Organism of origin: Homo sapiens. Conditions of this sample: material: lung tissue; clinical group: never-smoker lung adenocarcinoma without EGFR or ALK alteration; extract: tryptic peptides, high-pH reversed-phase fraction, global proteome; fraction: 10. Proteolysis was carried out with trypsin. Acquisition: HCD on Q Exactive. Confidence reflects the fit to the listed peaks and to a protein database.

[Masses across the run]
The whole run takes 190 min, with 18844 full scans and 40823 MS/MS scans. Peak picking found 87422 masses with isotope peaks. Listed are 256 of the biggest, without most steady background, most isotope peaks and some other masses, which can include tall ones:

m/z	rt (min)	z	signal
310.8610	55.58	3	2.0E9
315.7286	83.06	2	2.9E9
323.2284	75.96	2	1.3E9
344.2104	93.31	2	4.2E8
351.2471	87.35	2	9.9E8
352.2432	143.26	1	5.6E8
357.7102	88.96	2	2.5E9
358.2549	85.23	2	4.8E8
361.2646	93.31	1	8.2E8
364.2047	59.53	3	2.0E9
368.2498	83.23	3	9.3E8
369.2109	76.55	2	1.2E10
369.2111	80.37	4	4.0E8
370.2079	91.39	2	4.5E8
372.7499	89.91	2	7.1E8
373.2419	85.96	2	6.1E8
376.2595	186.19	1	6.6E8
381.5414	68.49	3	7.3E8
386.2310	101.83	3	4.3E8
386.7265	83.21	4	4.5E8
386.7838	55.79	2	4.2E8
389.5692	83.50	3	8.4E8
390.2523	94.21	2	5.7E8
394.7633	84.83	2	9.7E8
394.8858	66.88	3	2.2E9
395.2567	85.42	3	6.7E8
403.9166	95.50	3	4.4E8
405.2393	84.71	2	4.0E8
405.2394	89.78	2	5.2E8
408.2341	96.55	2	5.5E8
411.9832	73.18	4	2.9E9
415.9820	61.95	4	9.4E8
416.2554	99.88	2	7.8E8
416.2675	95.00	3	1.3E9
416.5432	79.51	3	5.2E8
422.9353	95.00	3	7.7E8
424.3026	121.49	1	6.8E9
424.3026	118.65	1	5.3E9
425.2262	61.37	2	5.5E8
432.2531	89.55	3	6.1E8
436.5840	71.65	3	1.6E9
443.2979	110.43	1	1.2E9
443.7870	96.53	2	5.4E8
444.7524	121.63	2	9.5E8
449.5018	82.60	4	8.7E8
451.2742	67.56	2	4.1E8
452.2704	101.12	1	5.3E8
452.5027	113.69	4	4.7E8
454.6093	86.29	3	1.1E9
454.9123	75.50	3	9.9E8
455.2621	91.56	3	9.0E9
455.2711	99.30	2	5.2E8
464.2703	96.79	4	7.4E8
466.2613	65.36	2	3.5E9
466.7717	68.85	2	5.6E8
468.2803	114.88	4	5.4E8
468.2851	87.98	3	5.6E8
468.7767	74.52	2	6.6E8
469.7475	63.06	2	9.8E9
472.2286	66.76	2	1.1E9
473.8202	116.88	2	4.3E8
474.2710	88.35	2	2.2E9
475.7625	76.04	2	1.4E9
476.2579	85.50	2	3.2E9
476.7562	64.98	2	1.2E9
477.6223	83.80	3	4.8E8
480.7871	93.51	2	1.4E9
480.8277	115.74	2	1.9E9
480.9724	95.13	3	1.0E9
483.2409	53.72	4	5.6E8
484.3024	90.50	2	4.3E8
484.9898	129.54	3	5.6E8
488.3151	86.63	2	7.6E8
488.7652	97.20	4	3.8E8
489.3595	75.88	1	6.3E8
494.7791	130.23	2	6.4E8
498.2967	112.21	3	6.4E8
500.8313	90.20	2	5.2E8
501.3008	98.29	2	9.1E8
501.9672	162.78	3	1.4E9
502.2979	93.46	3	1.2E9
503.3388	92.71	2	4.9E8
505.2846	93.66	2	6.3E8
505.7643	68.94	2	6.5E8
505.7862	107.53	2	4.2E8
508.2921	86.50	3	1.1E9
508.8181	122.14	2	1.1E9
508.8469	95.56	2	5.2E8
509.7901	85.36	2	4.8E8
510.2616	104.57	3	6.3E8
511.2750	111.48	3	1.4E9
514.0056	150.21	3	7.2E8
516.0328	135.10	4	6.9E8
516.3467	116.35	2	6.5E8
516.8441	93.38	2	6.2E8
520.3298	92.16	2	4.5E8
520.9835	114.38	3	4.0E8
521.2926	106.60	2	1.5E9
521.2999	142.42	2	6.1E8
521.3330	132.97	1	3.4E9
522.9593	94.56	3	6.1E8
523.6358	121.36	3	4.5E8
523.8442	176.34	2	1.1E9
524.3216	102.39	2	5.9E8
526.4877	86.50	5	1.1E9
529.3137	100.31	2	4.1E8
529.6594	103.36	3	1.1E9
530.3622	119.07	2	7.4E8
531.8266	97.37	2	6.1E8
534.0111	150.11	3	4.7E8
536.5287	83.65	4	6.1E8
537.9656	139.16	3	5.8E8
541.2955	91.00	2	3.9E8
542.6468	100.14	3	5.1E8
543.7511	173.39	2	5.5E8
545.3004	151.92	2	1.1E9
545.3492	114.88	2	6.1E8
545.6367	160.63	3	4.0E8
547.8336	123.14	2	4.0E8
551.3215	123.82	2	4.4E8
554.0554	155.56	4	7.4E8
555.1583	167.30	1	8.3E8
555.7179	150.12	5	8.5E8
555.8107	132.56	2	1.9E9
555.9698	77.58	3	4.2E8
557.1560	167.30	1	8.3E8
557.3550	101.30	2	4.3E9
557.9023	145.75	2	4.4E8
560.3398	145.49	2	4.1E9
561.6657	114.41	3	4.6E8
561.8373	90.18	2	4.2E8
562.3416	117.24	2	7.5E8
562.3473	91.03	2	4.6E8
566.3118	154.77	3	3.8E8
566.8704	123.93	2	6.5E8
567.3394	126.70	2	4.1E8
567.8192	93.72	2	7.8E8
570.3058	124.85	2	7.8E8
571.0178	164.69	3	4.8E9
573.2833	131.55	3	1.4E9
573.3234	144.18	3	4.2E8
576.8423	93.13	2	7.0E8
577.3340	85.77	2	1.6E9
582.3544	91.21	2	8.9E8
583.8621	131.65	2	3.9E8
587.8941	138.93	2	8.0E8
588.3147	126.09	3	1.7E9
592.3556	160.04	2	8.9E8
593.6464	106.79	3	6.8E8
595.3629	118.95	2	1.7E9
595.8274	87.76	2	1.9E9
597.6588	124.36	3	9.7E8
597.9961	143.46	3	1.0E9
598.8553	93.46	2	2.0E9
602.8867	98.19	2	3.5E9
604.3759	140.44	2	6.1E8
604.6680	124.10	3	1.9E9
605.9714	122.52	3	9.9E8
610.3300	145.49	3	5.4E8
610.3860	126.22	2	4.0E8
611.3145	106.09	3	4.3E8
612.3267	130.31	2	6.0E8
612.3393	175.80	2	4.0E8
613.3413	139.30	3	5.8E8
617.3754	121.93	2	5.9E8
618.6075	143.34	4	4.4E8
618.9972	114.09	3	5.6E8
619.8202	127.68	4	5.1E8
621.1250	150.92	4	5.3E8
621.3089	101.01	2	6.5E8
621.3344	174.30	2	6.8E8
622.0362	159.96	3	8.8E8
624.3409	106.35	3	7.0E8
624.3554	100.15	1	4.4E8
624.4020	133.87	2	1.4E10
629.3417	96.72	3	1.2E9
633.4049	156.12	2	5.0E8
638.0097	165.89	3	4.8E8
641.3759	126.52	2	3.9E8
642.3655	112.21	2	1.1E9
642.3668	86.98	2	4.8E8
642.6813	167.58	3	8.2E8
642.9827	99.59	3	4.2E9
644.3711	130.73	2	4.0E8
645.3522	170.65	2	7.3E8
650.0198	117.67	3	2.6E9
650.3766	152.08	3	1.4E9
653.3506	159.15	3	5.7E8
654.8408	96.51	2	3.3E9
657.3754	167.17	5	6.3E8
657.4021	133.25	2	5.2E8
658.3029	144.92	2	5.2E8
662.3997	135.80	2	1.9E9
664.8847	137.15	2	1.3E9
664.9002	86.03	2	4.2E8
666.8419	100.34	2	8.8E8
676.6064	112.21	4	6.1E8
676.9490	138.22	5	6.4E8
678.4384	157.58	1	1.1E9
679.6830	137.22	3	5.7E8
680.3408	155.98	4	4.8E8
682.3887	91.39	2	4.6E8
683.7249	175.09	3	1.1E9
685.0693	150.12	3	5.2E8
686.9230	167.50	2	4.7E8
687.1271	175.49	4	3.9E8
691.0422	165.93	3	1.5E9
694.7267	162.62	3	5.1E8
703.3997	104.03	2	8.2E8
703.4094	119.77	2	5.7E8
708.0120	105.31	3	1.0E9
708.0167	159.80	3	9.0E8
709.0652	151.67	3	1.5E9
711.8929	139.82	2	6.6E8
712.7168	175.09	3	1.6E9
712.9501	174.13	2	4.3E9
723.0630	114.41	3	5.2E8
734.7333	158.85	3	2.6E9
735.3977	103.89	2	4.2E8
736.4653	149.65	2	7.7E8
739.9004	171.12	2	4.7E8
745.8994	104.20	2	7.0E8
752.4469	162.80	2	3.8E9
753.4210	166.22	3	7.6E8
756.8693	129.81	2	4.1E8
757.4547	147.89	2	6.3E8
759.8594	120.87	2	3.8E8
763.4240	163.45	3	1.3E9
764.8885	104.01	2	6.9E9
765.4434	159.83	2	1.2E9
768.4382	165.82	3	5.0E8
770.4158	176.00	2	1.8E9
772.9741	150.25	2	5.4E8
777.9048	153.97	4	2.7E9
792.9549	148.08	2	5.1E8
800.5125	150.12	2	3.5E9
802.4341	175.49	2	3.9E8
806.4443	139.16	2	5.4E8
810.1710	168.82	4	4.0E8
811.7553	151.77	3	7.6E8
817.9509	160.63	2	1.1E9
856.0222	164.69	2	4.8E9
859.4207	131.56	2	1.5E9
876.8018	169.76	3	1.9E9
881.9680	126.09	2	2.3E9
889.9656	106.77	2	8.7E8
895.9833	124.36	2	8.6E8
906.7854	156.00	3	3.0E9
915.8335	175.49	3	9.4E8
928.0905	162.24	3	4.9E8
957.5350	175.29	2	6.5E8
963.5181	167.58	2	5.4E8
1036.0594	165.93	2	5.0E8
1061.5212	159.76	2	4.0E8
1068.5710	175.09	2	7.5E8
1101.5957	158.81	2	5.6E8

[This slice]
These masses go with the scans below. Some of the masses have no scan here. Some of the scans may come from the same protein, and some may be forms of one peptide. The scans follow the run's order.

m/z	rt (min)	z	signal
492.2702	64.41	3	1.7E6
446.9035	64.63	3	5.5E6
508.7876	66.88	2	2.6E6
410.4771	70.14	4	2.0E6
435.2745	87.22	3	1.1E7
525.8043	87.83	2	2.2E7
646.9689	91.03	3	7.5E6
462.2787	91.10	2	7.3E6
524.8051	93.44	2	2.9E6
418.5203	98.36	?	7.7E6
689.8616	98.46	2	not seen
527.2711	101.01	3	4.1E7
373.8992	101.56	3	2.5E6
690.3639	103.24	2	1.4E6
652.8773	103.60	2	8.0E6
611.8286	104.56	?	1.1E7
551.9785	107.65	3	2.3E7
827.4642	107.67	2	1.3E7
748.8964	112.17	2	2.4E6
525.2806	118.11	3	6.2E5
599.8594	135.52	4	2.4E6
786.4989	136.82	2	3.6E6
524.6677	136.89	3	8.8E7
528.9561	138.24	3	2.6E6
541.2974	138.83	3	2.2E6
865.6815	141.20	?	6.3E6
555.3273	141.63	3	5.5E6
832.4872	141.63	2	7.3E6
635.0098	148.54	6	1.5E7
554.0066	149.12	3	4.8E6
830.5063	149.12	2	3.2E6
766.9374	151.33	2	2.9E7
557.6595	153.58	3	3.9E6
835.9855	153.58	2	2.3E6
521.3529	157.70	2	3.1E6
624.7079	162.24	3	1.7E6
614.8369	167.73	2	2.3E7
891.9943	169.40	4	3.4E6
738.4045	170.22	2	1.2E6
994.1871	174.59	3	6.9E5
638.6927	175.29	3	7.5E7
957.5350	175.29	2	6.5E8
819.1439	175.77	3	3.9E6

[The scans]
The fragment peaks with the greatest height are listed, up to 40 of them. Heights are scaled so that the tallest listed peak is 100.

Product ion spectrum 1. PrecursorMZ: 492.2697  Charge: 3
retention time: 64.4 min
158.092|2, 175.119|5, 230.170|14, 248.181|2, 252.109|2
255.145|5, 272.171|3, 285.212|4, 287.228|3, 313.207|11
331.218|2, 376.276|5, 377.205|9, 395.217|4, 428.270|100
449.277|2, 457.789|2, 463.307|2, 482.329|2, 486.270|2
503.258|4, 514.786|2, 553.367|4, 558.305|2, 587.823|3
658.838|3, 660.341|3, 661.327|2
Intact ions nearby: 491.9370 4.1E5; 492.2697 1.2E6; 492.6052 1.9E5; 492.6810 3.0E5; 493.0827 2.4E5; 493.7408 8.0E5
Peak identities: y1 (175.119), y2 (272.171), y5 (503.258), y7 (661.327), b8^2+ (514.786), b9^2+ (558.305), y1-17 (158.092), y2-17 (255.145), b2-17 (482.329), b3-17 (553.367), cleaved tag (230.170)
Top candidate: [+229.1629]-IRAENGTGSSPR picked at isotope +1
Estimated probability: 99%

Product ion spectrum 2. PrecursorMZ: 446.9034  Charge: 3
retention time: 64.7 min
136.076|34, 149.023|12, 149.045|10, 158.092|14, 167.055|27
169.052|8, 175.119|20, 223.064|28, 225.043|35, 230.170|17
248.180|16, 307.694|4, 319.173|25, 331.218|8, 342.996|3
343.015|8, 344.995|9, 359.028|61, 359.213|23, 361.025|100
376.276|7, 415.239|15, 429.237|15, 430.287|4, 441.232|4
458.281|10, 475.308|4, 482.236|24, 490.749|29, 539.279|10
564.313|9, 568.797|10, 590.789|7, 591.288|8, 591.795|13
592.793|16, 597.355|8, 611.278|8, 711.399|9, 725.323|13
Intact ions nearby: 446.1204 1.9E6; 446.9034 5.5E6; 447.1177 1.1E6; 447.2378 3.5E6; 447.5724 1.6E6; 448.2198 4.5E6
Peak identities: y1 (175.119), y3 (319.173), y4 (482.236), y5 (611.278), y6 (725.323), y8^2+ (490.749), b1 (359.213), b2 (458.281), b3^2+ (307.694), b5^2+ (429.237), b7^2+ (539.279), y1-17 (158.092), b3-17 (597.355), b4-17 (711.399), a1 (331.218), a2 (430.287), p-17^3+ (441.232), immonium Y (136.076), cleaved tag (230.170)
Top candidate: [+229.1629]-EVRNEYGSR
Estimated probability: 99%

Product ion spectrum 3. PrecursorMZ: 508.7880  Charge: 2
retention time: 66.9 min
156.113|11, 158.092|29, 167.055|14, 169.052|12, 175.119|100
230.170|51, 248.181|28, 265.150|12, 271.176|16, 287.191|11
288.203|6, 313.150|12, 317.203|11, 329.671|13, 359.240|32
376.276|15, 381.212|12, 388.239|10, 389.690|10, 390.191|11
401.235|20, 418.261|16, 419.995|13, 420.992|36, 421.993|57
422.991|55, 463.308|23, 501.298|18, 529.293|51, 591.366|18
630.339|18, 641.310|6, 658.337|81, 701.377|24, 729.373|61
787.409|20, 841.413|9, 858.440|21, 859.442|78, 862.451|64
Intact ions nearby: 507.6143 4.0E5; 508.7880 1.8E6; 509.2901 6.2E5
Peak identities: y1 (175.119), y2 (288.203), y3 (359.240), b1 (287.191), b2 (401.235), b3 (529.293), b4 (658.337), b5 (729.373), y1-17 (158.092), y2-17 (271.176), b4-17 (641.310), a3 (501.298), a4 (630.339), a5 (701.377), cleaved tag (230.170)
Top candidate: [+229.1629]-GNQQ[+0.9840]ALR
Estimated probability: 99%

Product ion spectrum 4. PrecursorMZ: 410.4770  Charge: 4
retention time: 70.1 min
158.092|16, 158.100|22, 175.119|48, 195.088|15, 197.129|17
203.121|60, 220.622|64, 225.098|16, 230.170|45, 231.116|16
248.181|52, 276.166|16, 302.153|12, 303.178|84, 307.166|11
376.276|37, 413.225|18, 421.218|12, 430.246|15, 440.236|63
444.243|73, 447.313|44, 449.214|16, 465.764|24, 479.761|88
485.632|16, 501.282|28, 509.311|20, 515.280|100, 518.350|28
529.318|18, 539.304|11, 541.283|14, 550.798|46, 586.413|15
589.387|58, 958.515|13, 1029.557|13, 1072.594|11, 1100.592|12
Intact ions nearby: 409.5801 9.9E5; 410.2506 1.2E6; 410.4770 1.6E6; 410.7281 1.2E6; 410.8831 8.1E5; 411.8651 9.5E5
Peak identities: y1 (175.119), y3 (303.178), y4 (440.236), y4^2+ (220.622), y5 (539.304), b6^2+ (444.243), b7 (958.515), b7^2+ (479.761), b8 (1029.557), b8^2+ (515.280), b9 (1100.592), b9^2+ (550.798), y1-17 (158.092), a9 (1072.594), int(HG) (195.088), cleaved tag (230.170)
Top candidate: [+229.1629]-TRAEAEAAAVHGAR
Estimated probability: 99%

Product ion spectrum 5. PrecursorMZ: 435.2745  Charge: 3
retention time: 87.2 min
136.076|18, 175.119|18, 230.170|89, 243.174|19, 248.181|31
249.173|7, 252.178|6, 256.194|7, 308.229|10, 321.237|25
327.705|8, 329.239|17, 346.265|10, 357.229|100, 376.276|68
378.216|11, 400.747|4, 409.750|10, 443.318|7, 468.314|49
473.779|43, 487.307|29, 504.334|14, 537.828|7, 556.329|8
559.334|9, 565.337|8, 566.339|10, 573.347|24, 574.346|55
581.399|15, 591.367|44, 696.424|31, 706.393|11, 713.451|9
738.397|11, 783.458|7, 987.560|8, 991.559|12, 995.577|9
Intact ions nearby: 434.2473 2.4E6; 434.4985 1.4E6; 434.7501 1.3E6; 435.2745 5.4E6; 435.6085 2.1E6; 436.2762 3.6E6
Peak identities: y1 (376.276), y2 (504.334), y3 (591.367), y4 (706.393), b1 (329.239), b2^2+ (243.174), b4 (713.451), b4^2+ (357.229), b5^2+ (400.747), y2-17 (487.307), y3-17 (574.346), b2-17 (468.314), b3-17 (581.399), b4-17 (696.424), b5-17 (783.458), cleaved tag (230.170)
Top candidate: [+229.1629]-VRLDSQK[+229.1629]
Estimated probability: 99%

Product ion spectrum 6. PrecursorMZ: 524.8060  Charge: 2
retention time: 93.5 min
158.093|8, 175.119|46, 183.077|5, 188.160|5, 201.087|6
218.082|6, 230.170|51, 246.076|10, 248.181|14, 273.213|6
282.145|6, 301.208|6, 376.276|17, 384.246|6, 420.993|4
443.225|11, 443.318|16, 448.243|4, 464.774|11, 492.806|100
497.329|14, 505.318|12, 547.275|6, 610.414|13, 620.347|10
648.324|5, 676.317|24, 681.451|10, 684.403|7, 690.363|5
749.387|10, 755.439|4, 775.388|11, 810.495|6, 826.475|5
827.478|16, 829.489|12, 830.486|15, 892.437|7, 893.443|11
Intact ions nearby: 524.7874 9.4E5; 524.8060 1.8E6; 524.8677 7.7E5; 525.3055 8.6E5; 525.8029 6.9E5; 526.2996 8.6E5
Peak identities: y1 (175.119), b1 (301.208), b2 (448.243), b4 (648.324), y1-17 (158.093), y6-64 (684.403), b2-64 (384.246), b6-64 (810.495), a1 (273.213), p-64^2+ (492.806), cleaved tag (230.170)
Top candidate: [+229.1629]-AM[+15.9949]AEILR
Estimated probability: 30%
Other contenders: [+229.1629]-AM[+15.9949]IIAER, probability 30%; other, probability 40%
Another sequence also explains some of the peaks.

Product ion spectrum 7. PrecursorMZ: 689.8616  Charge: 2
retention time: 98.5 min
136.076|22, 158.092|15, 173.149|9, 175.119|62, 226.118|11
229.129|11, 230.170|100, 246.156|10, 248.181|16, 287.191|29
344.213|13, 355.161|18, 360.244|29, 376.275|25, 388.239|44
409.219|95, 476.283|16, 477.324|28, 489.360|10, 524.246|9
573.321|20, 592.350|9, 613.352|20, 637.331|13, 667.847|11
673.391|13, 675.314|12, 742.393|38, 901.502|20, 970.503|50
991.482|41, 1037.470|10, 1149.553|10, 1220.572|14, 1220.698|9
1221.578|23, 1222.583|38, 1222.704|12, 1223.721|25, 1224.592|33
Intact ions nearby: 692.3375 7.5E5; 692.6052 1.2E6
Peak identities: y1 (175.119), y2 (246.156), y3 (409.219), y4 (524.246), y5 (637.331), y8 (991.482), b1 (287.191), b2 (388.239), b4 (613.352), b5 (742.393), b7 (970.503), y1-17 (158.092), y2-17 (229.129), a2 (360.244), int(PQ) (226.118), int(PQQ[+0.9840]) (355.161), immonium Y (136.076), cleaved tag (230.170)
Top candidate: [+229.1629]-GTPQQ[+0.9840]IDYAR
Estimated probability: 98%

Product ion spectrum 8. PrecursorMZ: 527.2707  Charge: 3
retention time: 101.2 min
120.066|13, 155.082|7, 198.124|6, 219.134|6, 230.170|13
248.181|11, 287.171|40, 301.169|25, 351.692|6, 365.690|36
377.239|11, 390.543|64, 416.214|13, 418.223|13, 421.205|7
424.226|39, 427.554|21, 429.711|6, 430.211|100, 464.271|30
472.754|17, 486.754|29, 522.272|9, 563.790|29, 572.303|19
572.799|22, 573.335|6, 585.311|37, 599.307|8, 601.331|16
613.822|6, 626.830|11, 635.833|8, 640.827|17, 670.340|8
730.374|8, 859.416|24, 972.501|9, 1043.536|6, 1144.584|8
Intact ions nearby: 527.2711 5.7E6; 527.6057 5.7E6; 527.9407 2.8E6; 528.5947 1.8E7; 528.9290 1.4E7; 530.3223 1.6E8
Peak identities: b2 (464.271), b3 (601.331), b3^2+ (301.169), b4 (730.374), b4^2+ (365.690), b5 (859.416), b5^2+ (430.211), y5-18^2+ (351.692), y6-18^2+ (416.214), b5-18^2+ (421.205), cleaved tag (230.170)
Top candidate: [+229.1629]-SFHEEM[+15.9949]LERR picked at isotope +1
Estimated probability: 85%
Other contenders: other, probability 15%

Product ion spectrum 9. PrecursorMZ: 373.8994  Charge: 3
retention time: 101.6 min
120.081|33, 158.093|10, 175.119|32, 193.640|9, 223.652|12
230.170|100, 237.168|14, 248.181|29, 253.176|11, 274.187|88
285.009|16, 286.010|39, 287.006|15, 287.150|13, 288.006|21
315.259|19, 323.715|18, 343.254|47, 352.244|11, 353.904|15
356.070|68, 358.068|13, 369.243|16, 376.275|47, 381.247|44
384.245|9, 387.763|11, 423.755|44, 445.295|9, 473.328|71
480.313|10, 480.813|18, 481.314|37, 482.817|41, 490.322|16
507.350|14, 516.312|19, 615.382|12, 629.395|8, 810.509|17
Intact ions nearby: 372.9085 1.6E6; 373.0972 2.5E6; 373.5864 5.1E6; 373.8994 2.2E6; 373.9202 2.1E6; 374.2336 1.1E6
Peak identities: y1 (175.119), y2 (274.187), b1^2+ (193.640), b5^2+ (423.755), y1-17 (158.093), b2-17 (516.312), b3-17 (615.382), immonium F (120.081), cleaved tag (230.170)
Top candidate: [+229.1629]-RFVVDVR
Estimated probability: 90%

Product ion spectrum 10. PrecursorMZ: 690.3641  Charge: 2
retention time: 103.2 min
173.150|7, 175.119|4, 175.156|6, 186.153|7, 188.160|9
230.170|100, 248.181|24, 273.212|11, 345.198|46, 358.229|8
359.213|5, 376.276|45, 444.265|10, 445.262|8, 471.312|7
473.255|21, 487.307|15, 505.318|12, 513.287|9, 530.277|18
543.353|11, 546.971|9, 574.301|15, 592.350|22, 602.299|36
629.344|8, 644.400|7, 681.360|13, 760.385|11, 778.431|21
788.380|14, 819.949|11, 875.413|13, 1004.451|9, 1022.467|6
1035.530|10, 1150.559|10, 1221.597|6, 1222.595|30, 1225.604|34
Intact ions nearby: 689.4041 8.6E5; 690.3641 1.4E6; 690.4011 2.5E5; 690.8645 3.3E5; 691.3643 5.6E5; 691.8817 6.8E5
Peak identities: y1 (376.276), y2 (505.318), y3 (592.350), y4 (778.431), y6 (1035.530), b1 (345.198), b2 (473.255), b3 (602.299), b4 (788.380), b5 (875.413), b6 (1004.451), y2-18 (487.307), a2 (445.262), a3 (574.301), a4 (760.385), p-18^2+ (681.360), cleaved tag (230.170)
Top candidate: [+229.1629]-DQEWSEK[+229.1629]
Estimated probability: 99%

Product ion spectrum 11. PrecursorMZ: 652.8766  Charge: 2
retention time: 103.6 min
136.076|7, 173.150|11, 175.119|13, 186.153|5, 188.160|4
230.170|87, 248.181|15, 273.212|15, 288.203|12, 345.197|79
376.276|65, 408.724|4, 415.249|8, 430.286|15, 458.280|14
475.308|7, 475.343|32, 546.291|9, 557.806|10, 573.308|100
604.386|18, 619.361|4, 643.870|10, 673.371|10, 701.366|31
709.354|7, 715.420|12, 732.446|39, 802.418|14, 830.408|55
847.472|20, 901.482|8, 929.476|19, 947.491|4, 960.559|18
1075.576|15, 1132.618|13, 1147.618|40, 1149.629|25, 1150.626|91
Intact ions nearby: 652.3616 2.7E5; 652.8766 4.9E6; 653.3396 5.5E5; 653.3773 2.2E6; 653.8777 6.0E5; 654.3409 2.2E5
Peak identities: y1 (376.276), y2 (475.343), y3 (604.386), y4 (732.446), y5 (847.472), y6 (960.559), b1 (345.197), b2 (458.280), b3 (573.308), b4 (701.366), b5 (830.408), b6 (929.476), y4-17 (715.420), a2 (430.286), a4 (673.371), a5 (802.418), a6 (901.482), p-18^2+ (643.870), cleaved tag (230.170)
Top candidate: [+229.1629]-DIDQEVK[+229.1629]
Estimated probability: 95%

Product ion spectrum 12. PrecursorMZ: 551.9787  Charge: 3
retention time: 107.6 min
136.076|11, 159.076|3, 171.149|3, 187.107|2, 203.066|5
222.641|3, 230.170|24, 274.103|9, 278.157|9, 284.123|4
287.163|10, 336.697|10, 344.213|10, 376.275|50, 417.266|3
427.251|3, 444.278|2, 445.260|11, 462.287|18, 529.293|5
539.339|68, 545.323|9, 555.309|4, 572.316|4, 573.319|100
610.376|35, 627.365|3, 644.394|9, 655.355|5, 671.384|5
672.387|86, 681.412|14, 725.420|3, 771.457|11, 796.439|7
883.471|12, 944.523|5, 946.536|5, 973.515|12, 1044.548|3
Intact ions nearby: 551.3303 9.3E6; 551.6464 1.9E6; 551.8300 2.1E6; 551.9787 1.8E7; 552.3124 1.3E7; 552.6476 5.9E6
Peak identities: y1 (376.275), y2 (539.339), y3 (610.376), y4 (681.412), y5 (796.439), y6 (883.471), b1 (344.213), b2 (445.260), b3 (573.319), b4 (672.387), b5 (771.457), b7 (973.515), b8 (1044.548), b2-18 (427.251), b3-18 (555.309), b4-17 (655.355), a2 (417.266), a3 (545.323), a4 (644.394), int(VS) (187.107), int(SD) (203.066), int(SDA) (274.103), immonium Y (136.076), cleaved tag (230.170)
Top candidate: [+229.1629]-NTQVVSDAAYK[+229.1629]
Estimated probability: 99%

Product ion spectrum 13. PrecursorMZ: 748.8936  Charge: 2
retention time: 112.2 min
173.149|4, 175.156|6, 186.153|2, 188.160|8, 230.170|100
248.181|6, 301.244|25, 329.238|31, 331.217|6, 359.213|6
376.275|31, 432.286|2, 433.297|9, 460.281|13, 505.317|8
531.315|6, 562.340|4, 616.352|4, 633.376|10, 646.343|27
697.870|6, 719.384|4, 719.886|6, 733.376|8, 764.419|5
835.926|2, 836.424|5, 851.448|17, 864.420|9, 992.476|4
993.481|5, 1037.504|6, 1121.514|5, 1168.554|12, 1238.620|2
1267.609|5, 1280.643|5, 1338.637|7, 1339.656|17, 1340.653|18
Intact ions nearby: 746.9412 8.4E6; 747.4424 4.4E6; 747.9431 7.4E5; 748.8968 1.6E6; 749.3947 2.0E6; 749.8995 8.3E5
Peak identities: y1 (376.275), y2 (505.317), y3 (633.376), y4 (764.419), y5 (851.448), y7 (1037.504), y8 (1168.554), b1 (329.238), b2 (460.281), b3 (531.315), b4 (646.343), b5 (733.376), b6 (864.420), b7 (992.476), b8 (1121.514), y3-17 (616.352), a1 (301.244), a2 (432.286), a6 (836.424), cleaved tag (230.170), b7 13C (993.481)
Top candidate: [+229.1629]-VMADSMQEK[+229.1629]
Estimated probability: 99%

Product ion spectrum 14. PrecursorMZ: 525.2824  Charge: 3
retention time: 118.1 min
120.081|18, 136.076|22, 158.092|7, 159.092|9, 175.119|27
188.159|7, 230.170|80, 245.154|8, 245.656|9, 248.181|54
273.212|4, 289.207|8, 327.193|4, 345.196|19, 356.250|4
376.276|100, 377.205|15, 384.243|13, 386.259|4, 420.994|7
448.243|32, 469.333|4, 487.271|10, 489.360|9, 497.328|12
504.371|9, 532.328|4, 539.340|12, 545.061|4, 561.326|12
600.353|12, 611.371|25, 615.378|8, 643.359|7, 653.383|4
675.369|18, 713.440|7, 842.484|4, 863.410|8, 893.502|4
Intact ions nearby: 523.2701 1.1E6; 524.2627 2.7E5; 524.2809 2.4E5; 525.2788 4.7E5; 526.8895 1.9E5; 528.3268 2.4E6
Peak identities: y1 (376.276), y2 (539.340), y3 (653.383), y3^2+ (327.193), b1 (377.205), b2 (448.243), b3 (561.326), b4 (675.369), b2-64 (384.243), b3-64 (497.328), b4-64 (611.371), immonium Y (136.076), cleaved tag (230.170)
Top candidate: [+229.1629]-M[+15.9949]ALNMNNYK[+229.1629] picked at isotope +1
Estimated probability: 99%

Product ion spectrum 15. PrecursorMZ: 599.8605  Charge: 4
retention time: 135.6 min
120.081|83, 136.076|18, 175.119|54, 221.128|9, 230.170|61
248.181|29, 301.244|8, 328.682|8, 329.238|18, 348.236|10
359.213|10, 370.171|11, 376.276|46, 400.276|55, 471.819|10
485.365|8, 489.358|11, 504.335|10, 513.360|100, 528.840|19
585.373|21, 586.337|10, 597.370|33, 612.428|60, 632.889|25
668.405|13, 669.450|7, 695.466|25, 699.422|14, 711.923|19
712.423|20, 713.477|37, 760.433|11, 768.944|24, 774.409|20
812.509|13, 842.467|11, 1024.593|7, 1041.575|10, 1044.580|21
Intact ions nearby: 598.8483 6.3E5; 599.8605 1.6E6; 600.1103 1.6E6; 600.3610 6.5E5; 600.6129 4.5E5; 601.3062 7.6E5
Peak identities: y1 (175.119), y5 (585.373), y6^2+ (471.819), y7^2+ (528.840), y8^2+ (597.370), y9^2+ (632.889), y10^2+ (668.405), y11^2+ (711.923), y12^2+ (768.944), b1 (329.238), b2 (400.276), b3 (513.360), b4 (612.428), b5 (713.477), y12-17^2+ (760.433), b5-18 (695.466), a1 (301.244), a3 (485.365), immonium F (120.081), cleaved tag (230.170), y11^2+ 13C (712.423)
Top candidate: [+229.1629]-VALVTFNSAAHNK[+229.1629]PSLIR
Estimated probability: 99%

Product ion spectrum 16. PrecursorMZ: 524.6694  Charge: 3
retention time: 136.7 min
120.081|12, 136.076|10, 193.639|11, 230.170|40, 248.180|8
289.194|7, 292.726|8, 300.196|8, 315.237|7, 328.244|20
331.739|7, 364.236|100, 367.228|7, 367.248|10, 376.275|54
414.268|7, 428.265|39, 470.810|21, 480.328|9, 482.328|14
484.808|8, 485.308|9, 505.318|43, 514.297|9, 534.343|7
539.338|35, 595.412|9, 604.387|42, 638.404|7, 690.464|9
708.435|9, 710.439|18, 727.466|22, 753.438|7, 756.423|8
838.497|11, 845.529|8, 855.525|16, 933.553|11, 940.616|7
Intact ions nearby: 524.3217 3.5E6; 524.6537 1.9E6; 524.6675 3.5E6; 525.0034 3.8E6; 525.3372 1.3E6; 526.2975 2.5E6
Peak identities: y1 (376.275), y2 (505.318), y3 (604.387), y5 (845.529), b1^2+ (193.639), b4 (727.466), b4^2+ (364.236), b5 (855.525), b5^2+ (428.265), b6^2+ (484.808), b7^2+ (534.343), b2-17 (482.328), b3-17 (595.412), b4-17 (710.439), b5-17 (838.497), cleaved tag (230.170), b6^2+ 13C (485.308)
Top candidate: [+229.1629]-RLLDQIVEK[+229.1629]
Estimated probability: 99%

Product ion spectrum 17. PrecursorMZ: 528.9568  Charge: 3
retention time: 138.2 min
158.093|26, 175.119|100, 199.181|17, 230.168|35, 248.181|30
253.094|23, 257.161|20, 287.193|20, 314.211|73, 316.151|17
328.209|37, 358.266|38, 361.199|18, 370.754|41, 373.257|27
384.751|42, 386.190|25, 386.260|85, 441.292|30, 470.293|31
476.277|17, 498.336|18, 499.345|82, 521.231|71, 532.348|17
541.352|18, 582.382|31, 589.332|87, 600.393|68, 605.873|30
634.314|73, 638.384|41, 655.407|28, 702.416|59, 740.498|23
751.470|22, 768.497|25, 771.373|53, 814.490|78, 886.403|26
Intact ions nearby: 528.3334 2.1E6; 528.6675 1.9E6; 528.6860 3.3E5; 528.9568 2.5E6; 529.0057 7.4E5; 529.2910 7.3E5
Peak identities: y1 (175.119), y2 (361.199), y3 (521.231), y4 (634.314), y5 (771.373), y5^2+ (386.190), y6 (886.403), b1 (287.193), b2 (386.260), b3 (499.345), b4 (600.393), b6 (814.490), b7^2+ (476.277), y1-17 (158.093), b4-18 (582.382), a2 (358.266), int(DH) (253.094), int(TVD) (316.151)
Top candidate: [+229.1629]-GVLTVDHLC[+57.0215]WR
Estimated probability: 99%
Further peaks fit a co-eluting peptide: [+229.1629]-RTPAILISEVVR, 3+, precursor 528.33. Ions: y3 (373.257), y5 (589.332), b4 (655.407), y6 (702.416), b5 (768.497)

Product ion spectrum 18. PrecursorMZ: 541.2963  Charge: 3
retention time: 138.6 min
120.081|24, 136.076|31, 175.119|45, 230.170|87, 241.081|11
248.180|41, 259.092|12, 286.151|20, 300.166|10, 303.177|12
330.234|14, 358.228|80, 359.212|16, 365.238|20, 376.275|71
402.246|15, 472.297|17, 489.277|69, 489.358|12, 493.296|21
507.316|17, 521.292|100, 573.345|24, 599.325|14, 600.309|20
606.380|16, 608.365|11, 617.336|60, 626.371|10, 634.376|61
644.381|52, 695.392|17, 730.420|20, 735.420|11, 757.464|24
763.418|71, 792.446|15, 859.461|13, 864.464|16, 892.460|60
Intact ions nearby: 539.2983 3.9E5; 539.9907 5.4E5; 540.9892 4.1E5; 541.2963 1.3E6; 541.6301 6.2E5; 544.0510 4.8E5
Peak identities: y1 (175.119), y2 (303.177), y3 (402.246), y4 (489.277), y5 (617.336), y6 (730.420), y7 (859.461), b1 (358.228), b2 (521.292), b3 (634.376), b4 (763.418), b5 (892.460), y2-17 (286.151), y5-18 (599.325), y5-17 (600.309), y5-18^2+ (300.166), a1 (330.234), a2 (493.296), a3 (606.380), a4 (735.420), a5 (864.464), int(EE-18) (241.081), int(EE) (259.092), immonium Y (136.076), cleaved tag (230.170)
Top candidate: [+229.1629]-QYLEELQSVQR
Estimated probability: 99%

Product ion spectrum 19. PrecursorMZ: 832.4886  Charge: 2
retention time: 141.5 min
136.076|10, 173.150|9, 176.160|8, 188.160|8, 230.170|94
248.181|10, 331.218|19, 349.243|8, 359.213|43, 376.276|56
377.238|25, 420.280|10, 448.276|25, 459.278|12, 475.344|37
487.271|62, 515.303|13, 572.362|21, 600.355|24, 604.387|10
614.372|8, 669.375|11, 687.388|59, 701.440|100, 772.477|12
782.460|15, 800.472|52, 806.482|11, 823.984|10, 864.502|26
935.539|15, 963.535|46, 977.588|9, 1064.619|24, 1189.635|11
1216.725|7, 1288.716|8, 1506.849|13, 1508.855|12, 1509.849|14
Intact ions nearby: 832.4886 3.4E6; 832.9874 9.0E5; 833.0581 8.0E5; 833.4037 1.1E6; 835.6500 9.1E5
Peak identities: y1 (376.276), y2 (475.344), y3 (604.387), y4 (701.440), y5 (864.502), y6 (977.588), y7 (1064.619), b1 (359.213), b2 (487.271), b3 (600.355), b4 (687.388), b5 (800.472), b6 (963.535), b8 (1189.635), b4-18 (669.375), b5-18 (782.460), a1 (331.218), a2 (459.278), a3 (572.362), a5 (772.477), a6 (935.539), immonium Y (136.076), cleaved tag (230.170)
Top candidate: [+229.1629]-EQISLYPEVK[+229.1629]
Estimated probability: 99%

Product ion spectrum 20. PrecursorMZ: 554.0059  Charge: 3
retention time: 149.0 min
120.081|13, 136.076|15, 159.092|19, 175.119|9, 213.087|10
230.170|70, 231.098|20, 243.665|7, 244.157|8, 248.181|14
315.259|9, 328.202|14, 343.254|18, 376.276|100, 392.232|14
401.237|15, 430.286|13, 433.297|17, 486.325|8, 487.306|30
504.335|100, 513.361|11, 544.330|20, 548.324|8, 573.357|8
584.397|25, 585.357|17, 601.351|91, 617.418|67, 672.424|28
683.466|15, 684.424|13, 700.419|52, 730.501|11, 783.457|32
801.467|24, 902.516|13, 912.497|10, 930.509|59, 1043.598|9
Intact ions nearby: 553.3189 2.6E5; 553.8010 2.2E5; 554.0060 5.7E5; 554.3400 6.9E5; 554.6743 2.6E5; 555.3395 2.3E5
Peak identities: y1 (376.276), y2 (504.335), y3 (617.418), y4 (730.501), b1 (343.254), b2 (430.286), b3 (544.330), b4 (601.351), b5 (700.419), b6 (801.467), b7 (930.509), b8 (1043.598), y2-18 (486.325), y2-17 (487.306), y2-17^2+ (244.157), b6-18 (783.457), b7-18 (912.497), a1 (315.259), a4 (573.357), a5 (672.424), a7 (902.516), int(TE-18) (213.087), int(TE) (231.098), cleaved tag (230.170)
Top candidate: [+229.1629]-LSNGVTEILQK[+229.1629]
Estimated probability: 99%

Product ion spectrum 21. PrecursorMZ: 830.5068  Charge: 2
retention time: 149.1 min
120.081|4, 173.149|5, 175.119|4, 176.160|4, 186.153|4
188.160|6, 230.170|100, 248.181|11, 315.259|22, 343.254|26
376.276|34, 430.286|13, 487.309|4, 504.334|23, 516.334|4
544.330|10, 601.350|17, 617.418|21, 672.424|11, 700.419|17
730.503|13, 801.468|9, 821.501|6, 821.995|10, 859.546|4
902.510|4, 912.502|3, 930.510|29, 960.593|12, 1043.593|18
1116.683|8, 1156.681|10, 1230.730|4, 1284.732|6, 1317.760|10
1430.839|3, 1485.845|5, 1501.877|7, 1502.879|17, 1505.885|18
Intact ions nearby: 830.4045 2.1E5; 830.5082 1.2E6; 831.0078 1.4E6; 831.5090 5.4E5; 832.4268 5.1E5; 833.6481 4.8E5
Same neutral mass as scan 20, at another charge and at about the same time. Shared peaks include scan 20's b5, b6, b7, b8, y1, y2, y3 and y4.
Peak identities: y1 (376.276), y2 (504.334), y3 (617.418), y4 (730.503), y5 (859.546), y6 (960.593), y8 (1116.683), y9 (1230.730), y10 (1317.760), b1 (343.254), b2 (430.286), b3 (544.330), b4 (601.350), b5 (700.419), b6 (801.468), b7 (930.510), b8 (1043.593), b9 (1156.681), b10 (1284.732), y2-17 (487.309), b7-18 (912.502), a1 (315.259), a3 (516.334), a5 (672.424), a7 (902.510), p-18^2+ (821.501), p-17^2+ (821.995), cleaved tag (230.170)
Top candidate: [+229.1629]-LSNGVTEILQK[+229.1629]
Estimated probability: 99%

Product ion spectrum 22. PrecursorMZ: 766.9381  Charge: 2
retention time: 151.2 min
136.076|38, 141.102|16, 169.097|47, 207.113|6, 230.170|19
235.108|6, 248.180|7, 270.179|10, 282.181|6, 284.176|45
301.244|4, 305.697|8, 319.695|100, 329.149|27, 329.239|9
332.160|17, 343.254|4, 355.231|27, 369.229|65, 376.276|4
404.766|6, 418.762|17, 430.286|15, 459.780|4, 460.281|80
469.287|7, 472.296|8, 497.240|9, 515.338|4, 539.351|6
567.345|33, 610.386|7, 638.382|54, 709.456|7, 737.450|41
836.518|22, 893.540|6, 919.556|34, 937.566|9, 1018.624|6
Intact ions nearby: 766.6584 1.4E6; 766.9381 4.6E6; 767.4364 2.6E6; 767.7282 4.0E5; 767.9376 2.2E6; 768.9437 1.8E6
Peak identities: none made
Top candidate: none found

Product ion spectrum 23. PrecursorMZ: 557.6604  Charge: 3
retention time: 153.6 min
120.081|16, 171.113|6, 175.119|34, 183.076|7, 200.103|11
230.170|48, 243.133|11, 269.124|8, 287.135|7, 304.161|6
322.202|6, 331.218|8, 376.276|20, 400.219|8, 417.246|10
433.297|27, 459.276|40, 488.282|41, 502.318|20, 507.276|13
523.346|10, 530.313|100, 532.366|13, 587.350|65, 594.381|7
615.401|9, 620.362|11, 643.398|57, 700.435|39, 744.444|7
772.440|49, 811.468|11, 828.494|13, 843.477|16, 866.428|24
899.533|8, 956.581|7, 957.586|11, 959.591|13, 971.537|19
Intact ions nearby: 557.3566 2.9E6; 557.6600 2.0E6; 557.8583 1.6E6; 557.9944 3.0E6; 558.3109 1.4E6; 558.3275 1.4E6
Peak identities: y1 (175.119), y2 (304.161), y3 (417.246), y4 (488.282), y5 (587.350), y6 (700.435), y7 (828.494), y8 (899.533), b1 (331.218), b2 (459.276), b3 (530.313), b4 (643.398), b5 (772.440), b6 (843.477), b7 (971.537), y2-17 (287.135), y3-17 (400.219), y7-17 (811.468), a3 (502.318), a4 (615.401), a5 (744.444), int(VA) (171.113), int(QA) (200.103), int(LE) (243.133), cleaved tag (230.170)
Top candidate: [+229.1629]-TQALEAQIVALER
Estimated probability: 99%

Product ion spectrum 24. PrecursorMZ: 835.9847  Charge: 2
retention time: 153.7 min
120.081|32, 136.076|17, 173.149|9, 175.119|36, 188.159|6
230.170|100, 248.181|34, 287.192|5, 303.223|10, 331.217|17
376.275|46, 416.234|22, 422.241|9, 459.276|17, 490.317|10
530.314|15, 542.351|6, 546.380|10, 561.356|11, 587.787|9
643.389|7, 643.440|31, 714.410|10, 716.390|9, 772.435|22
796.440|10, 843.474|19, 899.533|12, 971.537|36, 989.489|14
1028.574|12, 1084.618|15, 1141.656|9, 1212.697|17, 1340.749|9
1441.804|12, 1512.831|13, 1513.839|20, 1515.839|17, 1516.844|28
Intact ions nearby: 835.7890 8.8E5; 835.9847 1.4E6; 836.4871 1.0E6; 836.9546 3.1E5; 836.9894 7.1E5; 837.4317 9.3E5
Same neutral mass as scan 23, in a different charge state and at about the same time. Recurring here: scan 23's b2, b3, b4, b5, b6, b7, y1 and y8.
Peak identities: y1 (175.119), y8 (899.533), y9 (1028.574), y10 (1141.656), y11 (1212.697), y12 (1340.749), b1 (331.217), b2 (459.276), b3 (530.314), b4 (643.389), b5 (772.435), b6 (843.474), b7 (971.537), b8 (1084.618), a1 (303.223), cleaved tag (230.170)
Top candidate: [+229.1629]-TQALEAQIVALER
Estimated probability: 99%

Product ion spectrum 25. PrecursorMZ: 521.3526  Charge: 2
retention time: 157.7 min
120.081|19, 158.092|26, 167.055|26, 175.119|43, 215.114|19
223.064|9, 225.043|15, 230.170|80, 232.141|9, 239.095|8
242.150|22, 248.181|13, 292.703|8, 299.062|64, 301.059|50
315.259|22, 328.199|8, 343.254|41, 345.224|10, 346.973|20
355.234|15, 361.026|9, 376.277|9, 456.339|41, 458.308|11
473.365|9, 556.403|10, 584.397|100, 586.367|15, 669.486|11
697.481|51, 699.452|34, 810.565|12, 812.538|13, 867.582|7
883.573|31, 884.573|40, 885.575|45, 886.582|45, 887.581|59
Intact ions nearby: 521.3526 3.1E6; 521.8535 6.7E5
Peak identities: y1 (175.119), y2 (232.141), y3 (345.224), y4 (458.308), y5 (586.367), y6 (699.452), b1 (343.254), b2 (456.339), b3 (584.397), b4 (697.481), b5 (810.565), b6 (867.582), y1-17 (158.092), y2-17 (215.114), y3-17 (328.199), a1 (315.259), a3 (556.403), a4 (669.486), int(LQ) (242.150), int(LQL) (355.234), cleaved tag (230.170)
Top candidate: [+229.1629]-LLQLLGR
Estimated probability: 55%
Other contenders: [+229.1629]-LIQLLGR, probability 40%
The I/L forms fit the peaks equally well.

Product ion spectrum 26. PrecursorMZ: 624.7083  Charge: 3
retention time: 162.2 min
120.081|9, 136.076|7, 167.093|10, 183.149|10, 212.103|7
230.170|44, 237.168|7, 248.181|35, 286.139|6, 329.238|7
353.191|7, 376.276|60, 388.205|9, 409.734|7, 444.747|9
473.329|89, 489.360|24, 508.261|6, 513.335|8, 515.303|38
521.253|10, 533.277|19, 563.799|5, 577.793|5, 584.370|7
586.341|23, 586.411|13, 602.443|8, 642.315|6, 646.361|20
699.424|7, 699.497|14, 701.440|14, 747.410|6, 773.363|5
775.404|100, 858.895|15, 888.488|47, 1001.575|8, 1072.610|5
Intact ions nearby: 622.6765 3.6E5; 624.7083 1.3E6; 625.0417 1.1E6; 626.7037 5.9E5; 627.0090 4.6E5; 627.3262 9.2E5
Peak identities: y1 (376.276), y2 (473.329), y2^2+ (237.168), y3 (586.411), y4 (701.440), b3 (533.277), b4 (646.361), b5 (775.404), b6 (888.488), b7 (1001.575), b8 (1072.610), a5 (747.410), int(AVD) (286.139), cleaved tag (230.170)
Top candidate: [+229.1629]-SSEIEILAVDLPK[+229.1629]
Estimated probability: 99%

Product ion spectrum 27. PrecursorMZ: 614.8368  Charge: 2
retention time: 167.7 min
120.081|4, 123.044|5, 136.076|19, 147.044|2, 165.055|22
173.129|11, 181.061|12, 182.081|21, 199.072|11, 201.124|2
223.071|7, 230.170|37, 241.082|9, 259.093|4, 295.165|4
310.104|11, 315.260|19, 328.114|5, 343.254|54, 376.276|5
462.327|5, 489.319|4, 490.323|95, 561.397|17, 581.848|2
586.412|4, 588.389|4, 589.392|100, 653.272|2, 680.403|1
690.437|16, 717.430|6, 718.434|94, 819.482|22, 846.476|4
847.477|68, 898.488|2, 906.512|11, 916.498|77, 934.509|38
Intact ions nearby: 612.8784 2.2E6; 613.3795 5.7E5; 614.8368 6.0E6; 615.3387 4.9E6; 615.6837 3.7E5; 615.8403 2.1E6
Peak identities: y1 (182.081), y2 (295.165), b1 (343.254), b2 (490.323), b3 (589.392), b4 (718.434), b5 (847.477), b6 (934.509), b6-18 (916.498), a1 (315.260), a2 (462.327), a3 (561.397), a4 (690.437), a5 (819.482), a6 (906.512), int(SI-28) (173.129), int(SI) (201.124), int(EE-18) (241.082), int(EE) (259.093), immonium F (120.081), immonium Y (136.076), cleaved tag (230.170)
Top candidate: [+229.1629]-IFVEESIY
Estimated probability: 99%

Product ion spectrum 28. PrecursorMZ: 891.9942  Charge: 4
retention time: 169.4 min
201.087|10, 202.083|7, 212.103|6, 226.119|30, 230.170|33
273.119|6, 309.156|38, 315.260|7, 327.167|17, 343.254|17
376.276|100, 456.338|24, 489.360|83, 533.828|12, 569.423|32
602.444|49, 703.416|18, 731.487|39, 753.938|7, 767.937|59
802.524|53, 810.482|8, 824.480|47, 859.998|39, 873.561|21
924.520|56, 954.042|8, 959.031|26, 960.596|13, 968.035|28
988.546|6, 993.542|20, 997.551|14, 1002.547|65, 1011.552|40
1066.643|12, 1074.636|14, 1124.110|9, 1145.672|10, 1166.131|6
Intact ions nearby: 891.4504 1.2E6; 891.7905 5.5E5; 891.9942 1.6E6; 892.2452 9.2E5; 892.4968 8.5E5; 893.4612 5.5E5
Peak identities: y1 (376.276), y2 (489.360), y3 (602.444), y4 (731.487), y5 (802.524), y6 (873.561), y7 (960.596), y8 (1074.636), y9 (1145.672), b1 (343.254), b2 (456.338), b3 (569.423), b7 (1066.643), b7^2+ (533.828), b10^2+ (703.416), b11^2+ (767.937), b12^2+ (824.480), b13^2+ (859.998), b14^2+ (924.520), b15^2+ (968.035), b16^2+ (1011.552), b18^2+ (1124.110), b15-18^2+ (959.031), b16-18^2+ (1002.547), a1 (315.260), int(AE) (201.087), int(NS) (202.083), int(PQ) (226.119), int(ANS) (273.119), int(PQT-18) (309.156), int(PQT) (327.167), cleaved tag (230.170)
Top candidate: [+229.1629]-LLIPERDPLEEIAESSPQTAANSAAELLK[+229.1629] picked at isotope +1
Estimated probability: 99%

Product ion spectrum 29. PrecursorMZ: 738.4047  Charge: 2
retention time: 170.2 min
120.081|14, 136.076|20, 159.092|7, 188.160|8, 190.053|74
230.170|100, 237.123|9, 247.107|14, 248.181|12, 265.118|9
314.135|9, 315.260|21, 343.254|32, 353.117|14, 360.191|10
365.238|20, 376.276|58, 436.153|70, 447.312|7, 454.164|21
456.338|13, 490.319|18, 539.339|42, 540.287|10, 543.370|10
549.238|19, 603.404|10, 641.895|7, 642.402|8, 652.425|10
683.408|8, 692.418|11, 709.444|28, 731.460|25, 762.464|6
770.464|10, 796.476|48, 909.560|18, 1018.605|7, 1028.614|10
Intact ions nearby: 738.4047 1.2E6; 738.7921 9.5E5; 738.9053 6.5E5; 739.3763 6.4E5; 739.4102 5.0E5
Peak identities: y1 (376.276), y2 (539.339), y3 (652.425), y4 (709.444), y5 (796.476), y6 (909.560), b1 (190.053), b2 (353.117), b3 (454.164), y4-17 (692.418), b3-18 (436.153), b4-18 (549.238), int(YT-28) (237.123), int(YT-18) (247.107), int(YT) (265.118), immonium Y (136.076), cleaved tag (230.170)
Top candidate: [+42.0106]-M[+15.9949]YTLLSGLYK[+229.1629]
Estimated probability: 99%

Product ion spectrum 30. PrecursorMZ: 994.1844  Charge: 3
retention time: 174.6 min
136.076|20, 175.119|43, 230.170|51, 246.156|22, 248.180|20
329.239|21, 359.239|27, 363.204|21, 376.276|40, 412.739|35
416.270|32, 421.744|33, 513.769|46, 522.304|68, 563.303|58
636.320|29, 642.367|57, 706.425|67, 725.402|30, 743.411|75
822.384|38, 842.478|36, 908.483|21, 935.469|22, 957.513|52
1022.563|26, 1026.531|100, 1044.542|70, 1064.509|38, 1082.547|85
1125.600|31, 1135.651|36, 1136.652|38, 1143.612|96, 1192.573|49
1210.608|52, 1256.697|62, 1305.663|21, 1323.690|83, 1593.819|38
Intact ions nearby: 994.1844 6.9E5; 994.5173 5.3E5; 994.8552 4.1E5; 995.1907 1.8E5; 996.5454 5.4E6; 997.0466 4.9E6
Peak identities: y1 (175.119), y2 (246.156), y3 (359.239), y4 (522.304), y6 (706.425), y8 (908.483), y10 (1082.547), y11 (1210.608), y12 (1323.690), y15 (1593.819), b1 (329.239), b2 (416.270), b4 (642.367), b5 (743.411), b6 (842.478), b7 (957.513), b8 (1044.542), b9 (1143.612), b10 (1256.697), b5-18 (725.402), b8-18 (1026.531), b9-18 (1125.600), immonium Y (136.076), cleaved tag (230.170)
Top candidate: [+229.1629]-VSPETVDSVIMGNVLQSSSDAIYLAR
Estimated probability: 99%

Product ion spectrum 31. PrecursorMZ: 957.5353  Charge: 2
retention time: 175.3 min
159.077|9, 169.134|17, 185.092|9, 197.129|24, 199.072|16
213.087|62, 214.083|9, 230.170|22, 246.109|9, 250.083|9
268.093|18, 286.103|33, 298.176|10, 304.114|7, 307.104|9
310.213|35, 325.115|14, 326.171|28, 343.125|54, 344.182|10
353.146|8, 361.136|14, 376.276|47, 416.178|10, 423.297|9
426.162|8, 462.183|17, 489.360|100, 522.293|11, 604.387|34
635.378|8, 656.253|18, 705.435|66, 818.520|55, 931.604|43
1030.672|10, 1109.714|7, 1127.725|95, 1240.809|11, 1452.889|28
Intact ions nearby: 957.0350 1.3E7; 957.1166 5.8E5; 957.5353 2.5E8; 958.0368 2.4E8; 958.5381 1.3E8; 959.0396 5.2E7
Peak identities: y1 (376.276), y2 (489.360), y3 (604.387), y4 (705.435), y5 (818.520), y6 (931.604), y7 (1030.672), y8 (1127.725), y9 (1240.809), y11 (1452.889), b3 (304.114), b4 (361.136), b5 (462.183), y8-18 (1109.714), b2-18 (199.072), b3-18 (286.103), b4-18 (343.125), b7-18 (656.253), int(GT) (159.077), int(PV-28) (169.134), int(PD-28) (185.092), int(PV) (197.129), int(PD) (213.087), int(SGT) (246.109), int(LPV) (310.213), int(PDL) (326.171), int(LPVL) (423.297), int(PDLPV) (522.293), int(PDLPVL) (635.378), cleaved tag (230.170)
Top candidate: [+42.0106]-SSSGTPDLPVLLTDLK[+229.1629]
Estimated probability: 99%

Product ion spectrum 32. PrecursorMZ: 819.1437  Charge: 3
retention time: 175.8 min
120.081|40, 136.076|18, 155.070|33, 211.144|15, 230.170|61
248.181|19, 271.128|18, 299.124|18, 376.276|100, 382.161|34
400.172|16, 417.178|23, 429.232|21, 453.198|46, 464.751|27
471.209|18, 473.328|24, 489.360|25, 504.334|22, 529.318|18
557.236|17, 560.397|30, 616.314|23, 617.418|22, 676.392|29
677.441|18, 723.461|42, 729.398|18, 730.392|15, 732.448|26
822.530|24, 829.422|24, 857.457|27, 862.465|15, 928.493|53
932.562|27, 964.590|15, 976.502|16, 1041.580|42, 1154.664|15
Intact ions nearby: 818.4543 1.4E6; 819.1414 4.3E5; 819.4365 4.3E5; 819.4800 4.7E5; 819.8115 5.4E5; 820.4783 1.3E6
Peak identities: y1 (376.276), y2 (504.334), y3 (617.418), y4 (732.448), y6 (932.562), b3 (616.314), b4 (729.398), b5 (857.457), b6 (928.493), b7 (1041.580), b8 (1154.664), int(LSID) (429.232), cleaved tag (230.170)
Top candidate: [+229.1629]-EQELQALIQQLSIDLQK[+229.1629]
Estimated probability: 99%

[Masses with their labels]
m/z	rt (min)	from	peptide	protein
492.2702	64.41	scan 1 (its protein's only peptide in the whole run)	[+229.1629]-IRAENGTGSSPR picked at isotope +1	EXOSC5 (rests on one peptide)
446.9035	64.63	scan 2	[+229.1629]-EVRNEYGSR	FUBP1
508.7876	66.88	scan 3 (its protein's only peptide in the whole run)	[+229.1629]-GNQQ[+0.9840]ALR	TCIRG1 (rests on one peptide)
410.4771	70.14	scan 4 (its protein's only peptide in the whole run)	[+229.1629]-TRAEAEAAAVHGAR	RBM26 (rests on one peptide)
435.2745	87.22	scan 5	[+229.1629]-VRLDSQK[+229.1629]	RPS9
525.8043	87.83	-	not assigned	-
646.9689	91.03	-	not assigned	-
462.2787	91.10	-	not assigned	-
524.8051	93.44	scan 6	[+229.1629]-AM[+15.9949]AEILR (only a guess)	-
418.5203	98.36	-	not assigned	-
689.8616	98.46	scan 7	[+229.1629]-GTPQQ[+0.9840]IDYAR	FUBP1
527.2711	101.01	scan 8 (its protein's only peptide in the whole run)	[+229.1629]-SFHEEM[+15.9949]LERR picked at isotope +1	EIF2AK4 (rests on one peptide)
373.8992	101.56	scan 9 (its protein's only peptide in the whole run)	[+229.1629]-RFVVDVR	TCIRG1 (rests on one peptide)
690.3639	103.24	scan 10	[+229.1629]-DQEWSEK[+229.1629]	GOLGA1
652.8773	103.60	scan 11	[+229.1629]-DIDQEVK[+229.1629]	CAND1 (or a close relative)
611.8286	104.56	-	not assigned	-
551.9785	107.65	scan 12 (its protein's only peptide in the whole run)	[+229.1629]-NTQVVSDAAYK[+229.1629]	NEBL (or a close relative) (rests on one peptide)
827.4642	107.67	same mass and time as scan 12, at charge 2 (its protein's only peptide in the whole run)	[+229.1629]-NTQVVSDAAYK[+229.1629]	NEBL (or a close relative) (rests on one peptide)
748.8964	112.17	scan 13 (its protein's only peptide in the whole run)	[+229.1629]-VMADSMQEK[+229.1629]	CASP4 (rests on one peptide)
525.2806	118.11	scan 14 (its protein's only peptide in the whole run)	[+229.1629]-M[+15.9949]ALNMNNYK[+229.1629] picked at isotope +1	NEBL (rests on one peptide)
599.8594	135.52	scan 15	[+229.1629]-VALVTFNSAAHNK[+229.1629]PSLIR	CAND1
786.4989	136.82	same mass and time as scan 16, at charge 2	[+229.1629]-RLLDQIVEK[+229.1629]	FUBP1
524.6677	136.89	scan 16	[+229.1629]-RLLDQIVEK[+229.1629]	FUBP1
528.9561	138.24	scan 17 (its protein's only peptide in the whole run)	[+229.1629]-GVLTVDHLC[+57.0215]WR	BLTP2 (rests on one peptide)
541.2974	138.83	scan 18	[+229.1629]-QYLEELQSVQR	MPRIP
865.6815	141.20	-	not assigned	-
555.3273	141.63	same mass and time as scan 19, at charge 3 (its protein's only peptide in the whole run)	[+229.1629]-EQISLYPEVK[+229.1629]	NDUFAF4 (rests on one peptide)
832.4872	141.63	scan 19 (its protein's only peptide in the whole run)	[+229.1629]-EQISLYPEVK[+229.1629]	NDUFAF4 (rests on one peptide)
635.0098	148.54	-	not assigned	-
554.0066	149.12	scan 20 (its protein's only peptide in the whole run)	[+229.1629]-LSNGVTEILQK[+229.1629]	VPS41 (rests on one peptide)
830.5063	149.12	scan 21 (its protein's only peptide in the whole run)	[+229.1629]-LSNGVTEILQK[+229.1629]	VPS41 (rests on one peptide)
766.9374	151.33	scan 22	not assigned	-
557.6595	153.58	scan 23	[+229.1629]-TQALEAQIVALER	GOLGA1
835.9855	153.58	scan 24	[+229.1629]-TQALEAQIVALER	GOLGA1
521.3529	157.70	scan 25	[+229.1629]-LLQLLGR (I or L uncertain)	MRPS34 (or a close relative)
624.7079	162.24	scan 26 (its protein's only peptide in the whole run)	[+229.1629]-SSEIEILAVDLPK[+229.1629]	EIF2AK4 (rests on one peptide)
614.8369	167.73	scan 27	[+229.1629]-IFVEESIY	ALDH1A1 (or a close relative)
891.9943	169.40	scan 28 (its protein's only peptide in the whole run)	[+229.1629]-LLIPERDPLEEIAESSPQTAANSAAELLK[+229.1629] picked at isotope +1	TNS3 (rests on one peptide)
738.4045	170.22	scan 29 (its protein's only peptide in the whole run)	[+42.0106]-M[+15.9949]YTLLSGLYK[+229.1629]	ARFRP1 (rests on one peptide)
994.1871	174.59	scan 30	[+229.1629]-VSPETVDSVIMGNVLQSSSDAIYLAR	ACAA2
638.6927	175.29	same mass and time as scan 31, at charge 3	[+42.0106]-SSSGTPDLPVLLTDLK[+229.1629]	ALDH1A1
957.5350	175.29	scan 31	[+42.0106]-SSSGTPDLPVLLTDLK[+229.1629]	ALDH1A1
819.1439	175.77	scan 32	[+229.1629]-EQELQALIQQLSIDLQK[+229.1629]	GOLGA1

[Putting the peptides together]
- Scans 2, 7 and 16: 3 peptides of Far upstream element-binding protein 1 (FUBP1, Q96AE4). These scans cover residues 162-170, 263-271 and 431-440 of its 644 residues.
- Scans 3 and 9: 2 peptides of V-type proton ATPase 116 kDa subunit a 3 (TCIRG1, Q13488). These scans cover residues 50-56 and 113-119 of its 830 residues.
- Scans 8 and 26: 2 peptides of eIF-2-alpha kinase GCN2 (EIF2AK4, Q9P2K8). These scans cover residues 144-153 and 1569-1581 of its 1649 residues.
- Scans 10, 23, 24 and 32: 3 peptides of Golgin subfamily A member 1 (GOLGA1, Q92805). These scans cover residues 132-138, 265-281 and 412-424 of its 767 residues.
- Scans 11 and 15: 2 peptides of Cullin-associated NEDD8-dissociated protein 1 (CAND1, Q86VP6). These scans cover residues 580-586 and 1025-1042 of its 1230 residues. 1 of the peptides could also come from a close relative.
- Scans 12 and 14: 2 peptides of Isoform 2 of Nebulette (NEBL, O76041-2). These scans cover residues 37-45 and 149-159 of its 270 residues. 1 of the peptides could also come from a close relative.
- Scans 27 and 31: 2 peptides of Aldehyde dehydrogenase 1A1 (ALDH1A1, P00352). These scans cover residues 2-17 and 309-316 of its 501 residues. 1 of the peptides could also come from a close relative.